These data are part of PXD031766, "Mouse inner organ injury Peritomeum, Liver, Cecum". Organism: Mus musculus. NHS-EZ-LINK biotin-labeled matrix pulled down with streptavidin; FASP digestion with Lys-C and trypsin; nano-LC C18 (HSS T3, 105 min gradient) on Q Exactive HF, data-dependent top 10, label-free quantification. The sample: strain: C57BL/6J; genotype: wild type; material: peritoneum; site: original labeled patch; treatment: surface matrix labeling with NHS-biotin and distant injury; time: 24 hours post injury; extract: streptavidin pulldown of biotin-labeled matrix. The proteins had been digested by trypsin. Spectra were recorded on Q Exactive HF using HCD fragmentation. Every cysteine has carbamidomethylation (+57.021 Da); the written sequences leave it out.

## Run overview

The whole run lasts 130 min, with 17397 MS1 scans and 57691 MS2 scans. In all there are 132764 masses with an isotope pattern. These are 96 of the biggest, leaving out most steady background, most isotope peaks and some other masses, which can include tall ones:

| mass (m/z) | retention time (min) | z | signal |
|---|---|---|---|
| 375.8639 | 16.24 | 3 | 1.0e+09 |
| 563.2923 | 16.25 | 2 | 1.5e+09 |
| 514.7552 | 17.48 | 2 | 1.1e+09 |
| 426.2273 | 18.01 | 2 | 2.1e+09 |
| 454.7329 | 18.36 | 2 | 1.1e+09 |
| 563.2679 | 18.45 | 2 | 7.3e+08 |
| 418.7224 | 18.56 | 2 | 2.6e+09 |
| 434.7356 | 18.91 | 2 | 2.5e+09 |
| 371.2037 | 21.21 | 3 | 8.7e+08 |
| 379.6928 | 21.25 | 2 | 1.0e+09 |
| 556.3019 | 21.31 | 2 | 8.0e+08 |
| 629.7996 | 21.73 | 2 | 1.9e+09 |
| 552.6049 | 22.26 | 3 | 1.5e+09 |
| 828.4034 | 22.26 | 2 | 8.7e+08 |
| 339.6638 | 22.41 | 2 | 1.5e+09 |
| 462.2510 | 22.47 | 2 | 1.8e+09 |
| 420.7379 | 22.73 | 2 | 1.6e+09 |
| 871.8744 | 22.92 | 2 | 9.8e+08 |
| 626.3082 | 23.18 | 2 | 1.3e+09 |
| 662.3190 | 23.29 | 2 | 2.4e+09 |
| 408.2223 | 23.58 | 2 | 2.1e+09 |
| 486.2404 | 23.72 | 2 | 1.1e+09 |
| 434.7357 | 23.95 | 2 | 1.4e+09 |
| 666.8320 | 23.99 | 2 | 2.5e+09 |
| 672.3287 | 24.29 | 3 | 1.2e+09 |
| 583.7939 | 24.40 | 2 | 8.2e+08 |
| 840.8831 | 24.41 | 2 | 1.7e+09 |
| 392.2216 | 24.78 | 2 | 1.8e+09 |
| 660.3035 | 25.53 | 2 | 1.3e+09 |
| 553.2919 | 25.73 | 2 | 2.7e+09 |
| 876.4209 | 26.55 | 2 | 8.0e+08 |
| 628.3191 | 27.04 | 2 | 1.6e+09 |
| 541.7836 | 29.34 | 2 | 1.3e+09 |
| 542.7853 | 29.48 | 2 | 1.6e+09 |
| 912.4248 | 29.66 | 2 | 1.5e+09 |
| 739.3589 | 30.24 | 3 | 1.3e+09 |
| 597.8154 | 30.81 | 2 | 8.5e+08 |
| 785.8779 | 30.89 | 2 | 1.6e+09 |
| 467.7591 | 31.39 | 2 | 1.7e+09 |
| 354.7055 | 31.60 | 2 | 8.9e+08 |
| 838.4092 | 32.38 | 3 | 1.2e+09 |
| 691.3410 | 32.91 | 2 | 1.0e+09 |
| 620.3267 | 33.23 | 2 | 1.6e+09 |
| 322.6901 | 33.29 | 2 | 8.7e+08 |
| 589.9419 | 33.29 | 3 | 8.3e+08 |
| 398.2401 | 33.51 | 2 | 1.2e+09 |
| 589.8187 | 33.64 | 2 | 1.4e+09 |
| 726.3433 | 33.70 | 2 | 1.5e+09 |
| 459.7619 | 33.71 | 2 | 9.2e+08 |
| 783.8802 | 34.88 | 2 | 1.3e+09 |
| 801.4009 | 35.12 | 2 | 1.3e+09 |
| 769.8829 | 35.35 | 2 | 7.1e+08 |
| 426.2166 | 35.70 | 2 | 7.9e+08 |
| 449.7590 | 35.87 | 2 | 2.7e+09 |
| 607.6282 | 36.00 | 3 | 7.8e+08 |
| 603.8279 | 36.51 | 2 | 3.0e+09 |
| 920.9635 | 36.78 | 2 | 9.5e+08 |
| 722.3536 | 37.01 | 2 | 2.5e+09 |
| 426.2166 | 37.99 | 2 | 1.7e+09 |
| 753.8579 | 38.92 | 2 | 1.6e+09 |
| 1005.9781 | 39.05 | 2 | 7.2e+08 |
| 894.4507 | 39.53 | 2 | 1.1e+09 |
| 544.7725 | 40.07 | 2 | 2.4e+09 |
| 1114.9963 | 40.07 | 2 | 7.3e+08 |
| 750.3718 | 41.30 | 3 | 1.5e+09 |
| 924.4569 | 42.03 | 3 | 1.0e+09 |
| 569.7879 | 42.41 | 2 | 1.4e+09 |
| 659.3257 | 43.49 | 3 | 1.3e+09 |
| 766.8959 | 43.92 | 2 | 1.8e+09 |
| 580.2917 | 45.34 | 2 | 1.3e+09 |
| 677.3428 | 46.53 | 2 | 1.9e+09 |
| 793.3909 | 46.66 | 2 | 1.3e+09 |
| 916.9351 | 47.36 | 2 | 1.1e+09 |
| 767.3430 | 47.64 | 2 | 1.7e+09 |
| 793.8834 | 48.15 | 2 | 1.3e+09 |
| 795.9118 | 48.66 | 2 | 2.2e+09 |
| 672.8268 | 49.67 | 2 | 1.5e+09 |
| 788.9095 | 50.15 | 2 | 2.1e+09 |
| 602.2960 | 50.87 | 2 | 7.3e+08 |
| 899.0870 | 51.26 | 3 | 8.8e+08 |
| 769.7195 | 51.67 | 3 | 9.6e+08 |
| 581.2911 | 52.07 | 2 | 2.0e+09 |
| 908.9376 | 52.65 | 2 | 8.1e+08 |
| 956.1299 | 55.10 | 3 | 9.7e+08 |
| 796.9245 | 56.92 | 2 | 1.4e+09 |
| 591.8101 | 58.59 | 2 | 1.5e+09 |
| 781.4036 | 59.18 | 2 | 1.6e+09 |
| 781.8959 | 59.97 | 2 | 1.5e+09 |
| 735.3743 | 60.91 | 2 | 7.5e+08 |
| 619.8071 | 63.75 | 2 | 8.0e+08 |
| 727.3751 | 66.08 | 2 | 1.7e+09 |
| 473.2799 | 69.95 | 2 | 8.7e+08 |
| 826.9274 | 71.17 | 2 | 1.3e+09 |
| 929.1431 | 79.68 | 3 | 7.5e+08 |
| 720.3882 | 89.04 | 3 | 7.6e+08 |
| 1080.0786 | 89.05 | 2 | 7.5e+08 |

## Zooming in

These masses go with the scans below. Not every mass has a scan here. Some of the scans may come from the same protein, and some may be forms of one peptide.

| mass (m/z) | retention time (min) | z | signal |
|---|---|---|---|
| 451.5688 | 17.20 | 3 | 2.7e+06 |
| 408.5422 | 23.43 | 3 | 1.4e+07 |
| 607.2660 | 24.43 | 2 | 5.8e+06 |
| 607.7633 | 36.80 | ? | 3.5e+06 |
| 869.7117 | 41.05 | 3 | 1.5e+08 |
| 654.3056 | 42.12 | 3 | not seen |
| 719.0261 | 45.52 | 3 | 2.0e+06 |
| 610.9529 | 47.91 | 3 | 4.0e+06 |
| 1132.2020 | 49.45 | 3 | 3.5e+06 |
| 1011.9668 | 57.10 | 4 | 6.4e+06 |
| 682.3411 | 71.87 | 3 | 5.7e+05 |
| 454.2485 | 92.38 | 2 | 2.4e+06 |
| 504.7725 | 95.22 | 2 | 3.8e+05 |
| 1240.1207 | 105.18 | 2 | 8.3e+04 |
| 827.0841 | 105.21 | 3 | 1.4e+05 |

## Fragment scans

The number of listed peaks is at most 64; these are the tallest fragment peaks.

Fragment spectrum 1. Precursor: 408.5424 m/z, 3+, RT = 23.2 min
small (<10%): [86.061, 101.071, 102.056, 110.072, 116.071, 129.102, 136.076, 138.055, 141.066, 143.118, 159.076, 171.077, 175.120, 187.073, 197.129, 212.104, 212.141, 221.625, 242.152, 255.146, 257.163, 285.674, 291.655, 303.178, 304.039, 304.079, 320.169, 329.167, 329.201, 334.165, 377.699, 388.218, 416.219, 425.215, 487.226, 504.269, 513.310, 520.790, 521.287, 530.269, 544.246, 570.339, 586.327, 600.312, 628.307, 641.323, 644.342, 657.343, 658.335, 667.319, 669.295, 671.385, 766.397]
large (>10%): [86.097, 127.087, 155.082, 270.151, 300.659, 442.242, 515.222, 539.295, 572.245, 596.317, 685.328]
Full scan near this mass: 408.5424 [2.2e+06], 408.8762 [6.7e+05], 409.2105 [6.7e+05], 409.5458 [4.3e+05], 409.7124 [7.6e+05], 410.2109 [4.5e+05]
Best match: GDRGEIGPP[+15.9949]GPR
Reliability: 40%
Not ruled out: none
Marked peaks: L/I immonium (86.097); E immonium (102.056); internal-GP-CO (127.087); internal-GP (155.082); internal-GE-CO (159.076); internal-P[+15.9949]G (171.077); y1 (175.120); internal-GE (187.073); y4^2+ (221.625); y2-NH3 (255.146); y5^2+ (270.151); b7-H2O^2+ (334.165); y4-NH3 (425.215); y4 (442.242); a5 (487.226); b5 (515.222); y5 (539.295); y6 (596.317); a6 (600.312); b6 (628.307); b7-H2O (667.319); b7 (685.328)

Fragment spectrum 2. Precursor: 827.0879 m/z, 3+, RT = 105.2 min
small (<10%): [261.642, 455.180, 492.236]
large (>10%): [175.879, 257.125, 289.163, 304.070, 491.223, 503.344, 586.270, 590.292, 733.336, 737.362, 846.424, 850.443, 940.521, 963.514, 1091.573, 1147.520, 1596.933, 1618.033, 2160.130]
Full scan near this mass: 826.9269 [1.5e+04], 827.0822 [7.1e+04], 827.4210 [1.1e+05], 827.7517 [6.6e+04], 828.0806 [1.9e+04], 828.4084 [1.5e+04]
Best match: ILDDEIFEGDIQQLLFVSDNR
Reliability: 99%
Not ruled out: none
Marked peaks: internal-QQ (257.125); y2 (289.163); y4 (491.223); b5 (586.270); y5 (590.292); y6 (737.362); b7 (846.424); y7 (850.443); y8 (963.514); y9 (1091.573); b10 (1147.520)

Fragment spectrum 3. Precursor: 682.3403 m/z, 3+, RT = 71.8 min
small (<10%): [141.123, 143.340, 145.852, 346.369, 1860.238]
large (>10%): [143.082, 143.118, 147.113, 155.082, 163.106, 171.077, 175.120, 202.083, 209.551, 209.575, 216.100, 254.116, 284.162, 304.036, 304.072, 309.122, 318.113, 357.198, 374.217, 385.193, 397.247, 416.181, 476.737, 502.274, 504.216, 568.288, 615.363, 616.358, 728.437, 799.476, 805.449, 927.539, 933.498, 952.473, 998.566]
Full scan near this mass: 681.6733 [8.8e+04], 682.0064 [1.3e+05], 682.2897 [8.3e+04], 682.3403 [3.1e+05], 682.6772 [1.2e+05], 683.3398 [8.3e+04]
Best match: GP[+15.9949]M[+15.9949]VSAQESQAQAILQQAR
Reliability: 75%
Not ruled out: none
Marked peaks: a2 (143.082); b2 (171.077); y1 (175.120); internal-SQ (216.100); b3-CH4SO (254.116); b3 (318.113); y3 (374.217); internal-SAQE (416.181); y4 (502.274); b5 (504.216); y5 (615.363); y6 (728.437); y7 (799.476); y8 (927.539); y9 (998.566)

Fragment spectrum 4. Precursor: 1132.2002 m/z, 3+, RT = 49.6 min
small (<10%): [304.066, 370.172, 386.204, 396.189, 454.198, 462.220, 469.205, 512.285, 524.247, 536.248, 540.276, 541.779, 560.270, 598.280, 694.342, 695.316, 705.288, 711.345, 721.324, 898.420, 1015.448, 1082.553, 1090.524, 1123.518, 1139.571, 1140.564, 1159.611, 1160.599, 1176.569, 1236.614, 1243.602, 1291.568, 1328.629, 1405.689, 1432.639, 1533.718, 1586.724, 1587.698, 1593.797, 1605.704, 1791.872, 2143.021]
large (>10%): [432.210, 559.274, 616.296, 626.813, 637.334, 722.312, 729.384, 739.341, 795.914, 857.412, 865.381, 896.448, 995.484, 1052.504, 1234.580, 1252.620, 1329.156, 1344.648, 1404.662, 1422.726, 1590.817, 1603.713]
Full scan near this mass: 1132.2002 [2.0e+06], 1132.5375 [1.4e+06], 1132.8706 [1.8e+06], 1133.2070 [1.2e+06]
Best match: GNVGPQGEP[+15.9949]GPP[+15.9949]GQQGNP[+15.9949]GAQGLP[+15.9949]GPQGAIGP[+15.9949]P[+15.9949]GEK
Reliability: 35%
Not ruled out: none
Marked peaks: internal-P[+15.9949]GAQ (370.172); internal-PP[+15.9949]GQ (396.189); internal-PP[+15.9949]GQQ (524.247); b6-NH3 (536.248); internal-P[+15.9949]GAQGL (540.276); y11^2+ (541.779); y5 (559.274); y6-H2O (598.280); y6 (616.296); y13^2+ (626.813); a8 (711.345); b8-H2O (721.324); b8-NH3 (722.312); y7 (729.384); b8 (739.341); y19^2+ (896.448); y11 (1082.553); y12 (1139.571); y26^2+ (1243.602); y13 (1252.620); y28^2+ (1328.629); a15 (1404.662); y15-NH3 (1405.689); y15 (1422.726); b15 (1432.639); b17 (1603.713)

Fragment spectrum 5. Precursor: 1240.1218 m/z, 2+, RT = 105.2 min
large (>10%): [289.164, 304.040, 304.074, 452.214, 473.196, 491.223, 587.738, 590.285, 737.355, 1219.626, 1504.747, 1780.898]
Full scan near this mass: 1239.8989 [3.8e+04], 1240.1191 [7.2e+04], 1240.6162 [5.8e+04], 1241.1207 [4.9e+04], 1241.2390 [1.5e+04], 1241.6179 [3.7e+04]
The same neutral mass as scan 2, in a different charge state and at about the same time. Shared peaks include scan 2's y2, y4, y5 and y6.
Best match: ILDDEIFEGDIQQLLFVSDNR
Reliability: 90%
Not ruled out: none
Marked peaks: y2 (289.164); y4 (491.223); y5 (590.285); y6 (737.355); y10 (1219.626); y13 (1504.747); y15 (1780.898)

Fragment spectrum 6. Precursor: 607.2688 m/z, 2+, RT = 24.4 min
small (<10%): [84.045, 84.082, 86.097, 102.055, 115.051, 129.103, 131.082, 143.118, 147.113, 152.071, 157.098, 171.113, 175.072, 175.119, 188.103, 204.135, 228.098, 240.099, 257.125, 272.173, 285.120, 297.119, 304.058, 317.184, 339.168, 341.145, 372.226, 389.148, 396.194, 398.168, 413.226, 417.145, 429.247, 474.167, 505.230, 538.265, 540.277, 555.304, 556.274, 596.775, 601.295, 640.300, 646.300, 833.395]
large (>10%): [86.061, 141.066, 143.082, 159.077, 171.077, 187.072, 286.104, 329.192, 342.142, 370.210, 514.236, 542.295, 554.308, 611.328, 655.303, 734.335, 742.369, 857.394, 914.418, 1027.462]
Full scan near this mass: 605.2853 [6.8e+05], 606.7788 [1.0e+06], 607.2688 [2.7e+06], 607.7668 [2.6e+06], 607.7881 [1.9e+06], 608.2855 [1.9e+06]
Best match: GEP[+15.9949]GDMGPQGPR
Reliability: 99%
Not ruled out: none
Marked peaks: E-H2O immonium (84.045); E immonium (102.055); internal-P[+15.9949]G-CO (143.082); a2 (159.077); internal-P[+15.9949]G (171.077); y1 (175.119); b2 (187.072); y2 (272.173); internal-P[+15.9949]GD (286.104); y3 (329.192); internal-P[+15.9949]GDM (417.145); internal-P[+15.9949]GDMG (474.167); y10-H2O^2+ (505.230); y10^2+ (514.236); y5 (554.308); y6 (611.328); y7 (742.369); y8 (857.394); y9 (914.418); y10 (1027.462)

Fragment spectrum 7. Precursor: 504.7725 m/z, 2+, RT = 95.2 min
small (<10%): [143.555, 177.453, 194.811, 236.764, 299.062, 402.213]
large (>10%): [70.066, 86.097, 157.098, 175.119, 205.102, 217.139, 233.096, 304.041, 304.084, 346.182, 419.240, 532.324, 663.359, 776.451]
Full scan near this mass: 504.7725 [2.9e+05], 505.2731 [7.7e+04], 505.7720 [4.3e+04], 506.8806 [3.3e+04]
Best match: TMLMLPFR
Reliability: 99%
Not ruled out: none
Marked peaks: P immonium (70.066); L/I immonium (86.097); y1 (175.119); a2 (205.102); b2 (233.096); b3 (346.182); y3-NH3 (402.213); y3 (419.240); y4 (532.324); y5 (663.359); y6 (776.451)

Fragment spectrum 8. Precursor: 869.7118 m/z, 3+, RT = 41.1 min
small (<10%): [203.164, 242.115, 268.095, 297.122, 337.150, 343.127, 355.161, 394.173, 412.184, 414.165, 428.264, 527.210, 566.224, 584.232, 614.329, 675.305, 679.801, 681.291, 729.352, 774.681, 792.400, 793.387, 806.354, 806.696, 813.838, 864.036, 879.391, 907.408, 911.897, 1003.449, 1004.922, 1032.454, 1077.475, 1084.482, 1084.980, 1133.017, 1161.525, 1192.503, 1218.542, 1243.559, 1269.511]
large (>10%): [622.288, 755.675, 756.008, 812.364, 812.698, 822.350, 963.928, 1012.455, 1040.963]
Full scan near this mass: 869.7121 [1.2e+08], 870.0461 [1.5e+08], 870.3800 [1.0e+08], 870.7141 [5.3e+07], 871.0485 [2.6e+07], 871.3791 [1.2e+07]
Best match: GDP[+15.9949]GPSGPP[+15.9949]GIP[+15.9949]GDDGERGDDGEVGPR
Reliability: 70%
Not ruled out: none
Marked peaks: internal-GPS (242.115); b3-H2O (268.095); b4 (343.127); internal-P[+15.9949]GPS (355.161); internal-P[+15.9949]GPSG (412.184); y4 (428.264); b6 (527.210); b7-H2O (566.224); b7 (584.232); y6 (614.329); y12^2+ (622.288); y13^2+ (679.801); b8 (681.291); y7 (729.352); y24^3+ (774.681); y25^3+ (812.364); y25^3+ iso1 (812.698); y16-NH3^2+ (813.838); y16^2+ (822.350); parent-NH3^3+ (864.036); y18^2+ (907.408); y19^2+ (963.928); y20-H2O^2+ (1003.449); y20^2+ (1012.455); y21-NH3^2+ (1032.454); y21^2+ (1040.963); b12 (1077.475); y22^2+ (1084.482); y22^2+ iso1 (1084.980); y23^2+ (1133.017); y24^2+ (1161.525); y12 (1243.559)

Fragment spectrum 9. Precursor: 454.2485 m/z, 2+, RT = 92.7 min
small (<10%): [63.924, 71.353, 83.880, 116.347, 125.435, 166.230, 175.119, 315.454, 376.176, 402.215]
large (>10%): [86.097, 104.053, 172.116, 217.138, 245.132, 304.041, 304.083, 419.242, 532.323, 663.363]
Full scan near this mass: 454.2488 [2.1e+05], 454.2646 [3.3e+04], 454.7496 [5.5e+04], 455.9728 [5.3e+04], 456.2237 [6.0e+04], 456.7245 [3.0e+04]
Relative to scan 7, this peptide measures about 101.05 Da lighter. Shared peaks include scan 7's y1, y3, y4 and y5. Moved by the same mass: that scan's b3 to 245.132 (b2 here).
Best match: MLMLPFR
Reliability: 95%
Not ruled out: none
Marked peaks: L/I immonium (86.097); M immonium (104.053); y1 (175.119); a2 (217.138); b2 (245.132); b3 (376.176); y3-NH3 (402.215); y3 (419.242); y4 (532.323); y5 (663.363)

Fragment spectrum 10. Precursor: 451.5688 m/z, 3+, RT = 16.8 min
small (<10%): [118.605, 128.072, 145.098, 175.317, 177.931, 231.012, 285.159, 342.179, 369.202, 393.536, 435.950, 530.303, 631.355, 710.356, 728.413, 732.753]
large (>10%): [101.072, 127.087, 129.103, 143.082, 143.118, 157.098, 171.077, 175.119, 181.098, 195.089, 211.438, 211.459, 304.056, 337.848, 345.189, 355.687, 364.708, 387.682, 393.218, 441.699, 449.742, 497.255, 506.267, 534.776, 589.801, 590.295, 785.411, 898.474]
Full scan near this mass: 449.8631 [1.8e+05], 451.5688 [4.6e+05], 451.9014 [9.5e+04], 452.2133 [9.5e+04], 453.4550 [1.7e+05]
Best match: GVQGP[+15.9949]P[+15.9949]GPTGKP[+15.9949]GR
Reliability: 75%
Not ruled out: none
Marked peaks: Q immonium (101.072); a2 (129.103); internal-GP[+15.9949]-CO (143.082); b2 (157.098); internal-GP[+15.9949] (171.077); y1 (175.119); b3 (285.159); b4 (342.179); y3 (345.189); y7^2+ (364.708); y8^2+ (393.218); y9^2+ (449.742); y10-H2O^2+ (497.255); y10^2+ (506.267); y5 (530.303); y11^2+ (534.776); b13^2+ (589.801); y12-NH3^2+ (590.295); y6 (631.355); y7 (728.413); y9 (898.474)

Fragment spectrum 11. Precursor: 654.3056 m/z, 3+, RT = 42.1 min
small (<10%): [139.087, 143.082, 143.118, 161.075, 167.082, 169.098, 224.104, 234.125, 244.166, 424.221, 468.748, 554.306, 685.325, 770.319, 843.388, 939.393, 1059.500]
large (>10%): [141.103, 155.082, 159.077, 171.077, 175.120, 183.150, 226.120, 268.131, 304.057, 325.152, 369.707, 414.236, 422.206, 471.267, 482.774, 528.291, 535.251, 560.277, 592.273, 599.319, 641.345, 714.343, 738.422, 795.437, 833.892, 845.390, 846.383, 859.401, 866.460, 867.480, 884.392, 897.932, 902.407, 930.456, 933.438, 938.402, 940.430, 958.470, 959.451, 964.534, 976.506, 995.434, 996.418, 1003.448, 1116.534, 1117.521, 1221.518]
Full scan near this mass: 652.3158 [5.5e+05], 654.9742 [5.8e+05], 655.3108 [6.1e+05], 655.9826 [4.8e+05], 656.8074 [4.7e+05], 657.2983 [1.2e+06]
Best match: GPP[+15.9949]GPP[+15.9949]GPP[+15.9949]GVTGMDGQP[+15.9949]GPK
Reliability: 65%
Not ruled out: none
Marked peaks: internal-P[+15.9949]G-CO (143.082); b2 (155.082); internal-TG (159.077); internal-P[+15.9949]G (171.077); y2 (244.166); b3 (268.131); b4 (325.152); y4 (414.236); b5 (422.206); b6 (535.251); b7 (592.273); y6 (599.319); y14^2+ (685.325); y7 (714.343); y8 (845.390); b10 (859.401); y9-H2O (884.392); y9 (902.407); b11 (958.470); y10 (1003.448); b12 (1059.500); b13 (1116.534)

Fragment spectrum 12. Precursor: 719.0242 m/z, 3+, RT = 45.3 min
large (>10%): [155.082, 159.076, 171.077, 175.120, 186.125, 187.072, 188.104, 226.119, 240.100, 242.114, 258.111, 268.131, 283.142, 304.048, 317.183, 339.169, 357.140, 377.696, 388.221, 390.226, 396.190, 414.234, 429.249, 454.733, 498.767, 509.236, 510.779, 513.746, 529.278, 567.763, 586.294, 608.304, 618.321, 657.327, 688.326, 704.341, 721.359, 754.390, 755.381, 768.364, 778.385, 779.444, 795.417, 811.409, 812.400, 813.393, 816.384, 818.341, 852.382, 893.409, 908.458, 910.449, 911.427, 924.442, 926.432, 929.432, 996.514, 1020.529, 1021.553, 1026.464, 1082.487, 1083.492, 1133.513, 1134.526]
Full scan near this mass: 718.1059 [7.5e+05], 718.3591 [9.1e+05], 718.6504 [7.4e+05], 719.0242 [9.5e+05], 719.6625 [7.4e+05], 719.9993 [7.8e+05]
Best match: GPLGKP[+15.9949]GLPGMP[+15.9949]GADGPP[+15.9949]GHP[+15.9949]GK
Reliability: 15%
Not ruled out: GPLGKPGLP[+15.9949]GMP[+15.9949]GADGPP[+15.9949]GHP[+15.9949]GK (confidence 15%)
The fragments leave the site open.
Marked peaks for the leading candidate: b2 (155.082); y2-H2O (186.125); internal-P[+15.9949]GA (242.114); internal-GPP[+15.9949] (268.131); y3 (317.183); internal-P[+15.9949]GAD (357.140); y12^2+ (567.763); y7-NH3 (704.341); y7 (721.359); y8 (778.385); y9 (893.409); b20-NH3^2+ (911.427); b11 (1021.553); y12 (1134.526)

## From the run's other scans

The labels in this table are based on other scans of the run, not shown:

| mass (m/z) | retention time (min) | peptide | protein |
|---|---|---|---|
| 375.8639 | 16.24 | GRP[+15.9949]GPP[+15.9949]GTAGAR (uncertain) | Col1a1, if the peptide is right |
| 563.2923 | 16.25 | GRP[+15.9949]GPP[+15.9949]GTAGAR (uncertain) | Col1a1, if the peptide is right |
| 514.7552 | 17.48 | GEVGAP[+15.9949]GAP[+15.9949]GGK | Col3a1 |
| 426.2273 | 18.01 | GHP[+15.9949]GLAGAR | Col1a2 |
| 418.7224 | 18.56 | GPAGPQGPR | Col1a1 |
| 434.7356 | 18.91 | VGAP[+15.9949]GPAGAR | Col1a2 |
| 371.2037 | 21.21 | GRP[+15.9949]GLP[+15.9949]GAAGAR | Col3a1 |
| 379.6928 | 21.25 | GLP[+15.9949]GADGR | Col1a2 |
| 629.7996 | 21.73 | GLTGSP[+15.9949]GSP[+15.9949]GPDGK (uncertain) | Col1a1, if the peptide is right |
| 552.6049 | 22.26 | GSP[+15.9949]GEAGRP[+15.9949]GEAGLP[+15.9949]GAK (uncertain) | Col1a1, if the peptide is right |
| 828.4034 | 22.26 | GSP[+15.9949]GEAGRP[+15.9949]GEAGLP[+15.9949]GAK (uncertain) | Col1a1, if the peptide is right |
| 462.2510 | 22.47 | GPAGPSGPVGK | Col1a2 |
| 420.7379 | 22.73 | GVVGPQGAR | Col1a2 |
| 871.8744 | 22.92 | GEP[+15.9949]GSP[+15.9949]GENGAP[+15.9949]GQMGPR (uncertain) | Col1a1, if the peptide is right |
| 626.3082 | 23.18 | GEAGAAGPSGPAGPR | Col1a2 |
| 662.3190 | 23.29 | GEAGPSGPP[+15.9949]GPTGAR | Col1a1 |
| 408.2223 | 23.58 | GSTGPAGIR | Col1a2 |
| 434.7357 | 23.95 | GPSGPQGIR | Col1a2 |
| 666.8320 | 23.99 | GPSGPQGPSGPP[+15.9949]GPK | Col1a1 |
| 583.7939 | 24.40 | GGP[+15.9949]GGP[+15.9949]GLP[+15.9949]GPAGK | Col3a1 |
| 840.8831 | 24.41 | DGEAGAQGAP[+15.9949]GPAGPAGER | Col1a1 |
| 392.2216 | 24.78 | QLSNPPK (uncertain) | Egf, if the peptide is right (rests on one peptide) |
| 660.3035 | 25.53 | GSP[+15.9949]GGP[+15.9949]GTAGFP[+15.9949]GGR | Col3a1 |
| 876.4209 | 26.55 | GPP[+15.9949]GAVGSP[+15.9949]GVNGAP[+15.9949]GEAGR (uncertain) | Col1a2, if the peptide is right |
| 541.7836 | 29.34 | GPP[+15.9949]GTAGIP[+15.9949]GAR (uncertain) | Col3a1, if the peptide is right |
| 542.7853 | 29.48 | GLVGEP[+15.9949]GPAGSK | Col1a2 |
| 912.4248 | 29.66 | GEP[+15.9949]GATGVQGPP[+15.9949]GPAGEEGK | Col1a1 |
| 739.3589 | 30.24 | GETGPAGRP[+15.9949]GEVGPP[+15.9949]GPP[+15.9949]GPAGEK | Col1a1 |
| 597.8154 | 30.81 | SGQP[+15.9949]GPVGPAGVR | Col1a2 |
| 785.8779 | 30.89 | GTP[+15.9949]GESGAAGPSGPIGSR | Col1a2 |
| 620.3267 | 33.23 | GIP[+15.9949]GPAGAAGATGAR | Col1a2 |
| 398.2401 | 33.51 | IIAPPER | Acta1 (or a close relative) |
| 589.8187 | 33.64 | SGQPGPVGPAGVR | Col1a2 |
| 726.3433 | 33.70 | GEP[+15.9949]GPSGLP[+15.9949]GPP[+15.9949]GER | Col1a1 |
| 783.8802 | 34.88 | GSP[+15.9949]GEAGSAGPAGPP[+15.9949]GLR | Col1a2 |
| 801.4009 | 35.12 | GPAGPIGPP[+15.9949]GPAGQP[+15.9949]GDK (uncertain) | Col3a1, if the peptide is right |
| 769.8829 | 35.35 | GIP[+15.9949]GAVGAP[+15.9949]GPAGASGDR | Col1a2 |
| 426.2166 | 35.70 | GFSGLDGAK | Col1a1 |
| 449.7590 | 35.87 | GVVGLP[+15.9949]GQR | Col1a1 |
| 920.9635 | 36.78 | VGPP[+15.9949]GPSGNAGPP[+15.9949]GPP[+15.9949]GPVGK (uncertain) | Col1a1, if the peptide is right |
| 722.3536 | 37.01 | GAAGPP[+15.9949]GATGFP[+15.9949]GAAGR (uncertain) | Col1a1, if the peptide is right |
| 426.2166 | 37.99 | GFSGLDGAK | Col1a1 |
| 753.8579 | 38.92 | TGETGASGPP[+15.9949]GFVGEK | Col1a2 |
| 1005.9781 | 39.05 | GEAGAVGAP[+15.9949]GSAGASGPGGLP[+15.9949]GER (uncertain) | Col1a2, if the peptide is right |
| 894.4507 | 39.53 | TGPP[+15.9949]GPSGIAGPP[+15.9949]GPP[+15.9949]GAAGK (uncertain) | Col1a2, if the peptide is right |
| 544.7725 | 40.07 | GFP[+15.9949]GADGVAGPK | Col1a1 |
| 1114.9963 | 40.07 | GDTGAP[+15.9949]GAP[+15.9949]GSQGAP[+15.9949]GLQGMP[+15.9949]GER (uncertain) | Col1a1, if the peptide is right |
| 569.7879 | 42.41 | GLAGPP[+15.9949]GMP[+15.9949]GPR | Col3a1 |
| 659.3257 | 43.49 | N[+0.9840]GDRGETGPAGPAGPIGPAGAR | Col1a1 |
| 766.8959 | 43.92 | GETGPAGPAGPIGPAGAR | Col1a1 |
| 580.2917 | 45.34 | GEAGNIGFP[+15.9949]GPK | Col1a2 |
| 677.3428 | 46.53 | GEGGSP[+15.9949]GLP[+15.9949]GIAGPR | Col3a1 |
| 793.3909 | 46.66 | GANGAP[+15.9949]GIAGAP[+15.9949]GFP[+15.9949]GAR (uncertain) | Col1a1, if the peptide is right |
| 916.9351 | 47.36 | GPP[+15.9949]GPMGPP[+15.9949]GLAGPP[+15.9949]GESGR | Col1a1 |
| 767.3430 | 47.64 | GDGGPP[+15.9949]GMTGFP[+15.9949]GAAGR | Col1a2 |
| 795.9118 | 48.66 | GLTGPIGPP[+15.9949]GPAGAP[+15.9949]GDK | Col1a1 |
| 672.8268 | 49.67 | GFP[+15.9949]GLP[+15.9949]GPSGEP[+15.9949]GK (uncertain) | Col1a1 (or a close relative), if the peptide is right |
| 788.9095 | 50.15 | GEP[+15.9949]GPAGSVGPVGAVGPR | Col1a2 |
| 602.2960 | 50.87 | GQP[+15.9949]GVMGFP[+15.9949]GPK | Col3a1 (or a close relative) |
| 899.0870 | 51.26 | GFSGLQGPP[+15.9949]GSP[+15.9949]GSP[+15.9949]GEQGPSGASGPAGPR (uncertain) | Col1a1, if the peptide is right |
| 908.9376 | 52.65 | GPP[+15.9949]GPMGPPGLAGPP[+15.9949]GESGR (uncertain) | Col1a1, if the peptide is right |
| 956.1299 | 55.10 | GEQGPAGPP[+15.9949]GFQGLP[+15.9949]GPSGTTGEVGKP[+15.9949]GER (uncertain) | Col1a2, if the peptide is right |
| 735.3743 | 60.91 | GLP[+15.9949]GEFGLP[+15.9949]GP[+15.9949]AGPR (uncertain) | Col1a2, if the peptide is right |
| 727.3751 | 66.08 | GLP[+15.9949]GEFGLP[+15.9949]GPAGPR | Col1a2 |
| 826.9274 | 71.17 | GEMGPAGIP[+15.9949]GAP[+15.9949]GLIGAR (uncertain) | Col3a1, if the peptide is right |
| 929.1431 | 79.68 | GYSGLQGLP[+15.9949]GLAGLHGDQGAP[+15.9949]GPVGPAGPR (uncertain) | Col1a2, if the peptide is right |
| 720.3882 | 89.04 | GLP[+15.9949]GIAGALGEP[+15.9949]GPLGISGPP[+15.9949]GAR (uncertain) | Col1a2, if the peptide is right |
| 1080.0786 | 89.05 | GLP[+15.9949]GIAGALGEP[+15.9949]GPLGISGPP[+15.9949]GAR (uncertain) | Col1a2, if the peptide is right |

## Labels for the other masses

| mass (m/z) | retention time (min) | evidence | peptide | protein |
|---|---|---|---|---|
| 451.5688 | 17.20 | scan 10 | GVQGP[+15.9949]P[+15.9949]GPTGKP[+15.9949]GR (uncertain) | Col5a1, if the peptide is right |
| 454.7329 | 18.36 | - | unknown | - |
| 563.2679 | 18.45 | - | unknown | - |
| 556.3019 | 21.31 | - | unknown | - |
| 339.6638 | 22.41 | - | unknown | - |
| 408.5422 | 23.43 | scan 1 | GDRGEIGPP[+15.9949]GPR (only a guess) | Col5a1, if the peptide is right |
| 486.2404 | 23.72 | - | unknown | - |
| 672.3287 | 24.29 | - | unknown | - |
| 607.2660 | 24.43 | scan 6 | GEP[+15.9949]GDMGPQGPR | Col5a1 |
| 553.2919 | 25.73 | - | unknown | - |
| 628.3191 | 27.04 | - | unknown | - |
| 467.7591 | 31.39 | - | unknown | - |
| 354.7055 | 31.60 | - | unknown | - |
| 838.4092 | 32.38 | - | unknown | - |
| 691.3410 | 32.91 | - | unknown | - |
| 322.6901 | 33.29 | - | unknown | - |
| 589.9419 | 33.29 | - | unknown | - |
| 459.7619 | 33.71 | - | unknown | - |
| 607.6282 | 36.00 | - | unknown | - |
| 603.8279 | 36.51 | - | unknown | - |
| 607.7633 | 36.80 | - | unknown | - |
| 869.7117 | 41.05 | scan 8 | GDP[+15.9949]GPSGPP[+15.9949]GIP[+15.9949]GDDGERGDDGEVGPR (uncertain) | Col5a1, if the peptide is right |
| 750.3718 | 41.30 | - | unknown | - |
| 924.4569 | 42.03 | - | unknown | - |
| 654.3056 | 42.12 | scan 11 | GPP[+15.9949]GPP[+15.9949]GPP[+15.9949]GVTGMDGQP[+15.9949]GPK (uncertain) | Col5a1, if the peptide is right |
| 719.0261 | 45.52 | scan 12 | GPLGKP[+15.9949]GLPGMP[+15.9949]GADGPP[+15.9949]GHP[+15.9949]GK (only a guess) | Col5a1, if the peptide is right |
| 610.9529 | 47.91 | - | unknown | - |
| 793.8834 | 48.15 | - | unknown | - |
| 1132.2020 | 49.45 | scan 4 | GNVGPQGEP[+15.9949]GPP[+15.9949]GQQGNP[+15.9949]GAQGLP[+15.9949]GPQGAIGP[+15.9949]P[+15.9949]GEK (only a guess) | Col5a1, if the peptide is right |
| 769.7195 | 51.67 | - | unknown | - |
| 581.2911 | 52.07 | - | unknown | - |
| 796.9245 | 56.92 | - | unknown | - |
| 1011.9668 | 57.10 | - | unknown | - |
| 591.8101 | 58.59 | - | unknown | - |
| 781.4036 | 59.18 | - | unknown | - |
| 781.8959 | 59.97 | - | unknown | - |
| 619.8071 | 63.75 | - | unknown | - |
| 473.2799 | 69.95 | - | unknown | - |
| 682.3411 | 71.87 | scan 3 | GP[+15.9949]M[+15.9949]VSAQESQAQAILQQAR (uncertain) | Col5a1, if the peptide is right |
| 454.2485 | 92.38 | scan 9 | MLMLPFR | Col5a1 (or a close relative) |
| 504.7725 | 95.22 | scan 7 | TMLMLPFR | Col5a1 (or a close relative) |
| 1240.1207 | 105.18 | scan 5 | ILDDEIFEGDIQQLLFVSDNR | Col5a1 |
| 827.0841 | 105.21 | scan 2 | ILDDEIFEGDIQQLLFVSDNR | Col5a1 |

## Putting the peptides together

- Scans 2, 5, 6, 7 and 9: 4 peptides of Collagen alpha-1(V) chain (Col5a1, O88207). These scans cover residues 211-231, 518-525 and 583-594 of its 1838 residues. 2 of the peptides could also come from a close relative. Scans 1, 3, 4, 8, 10, 11 and 12 may belong here too.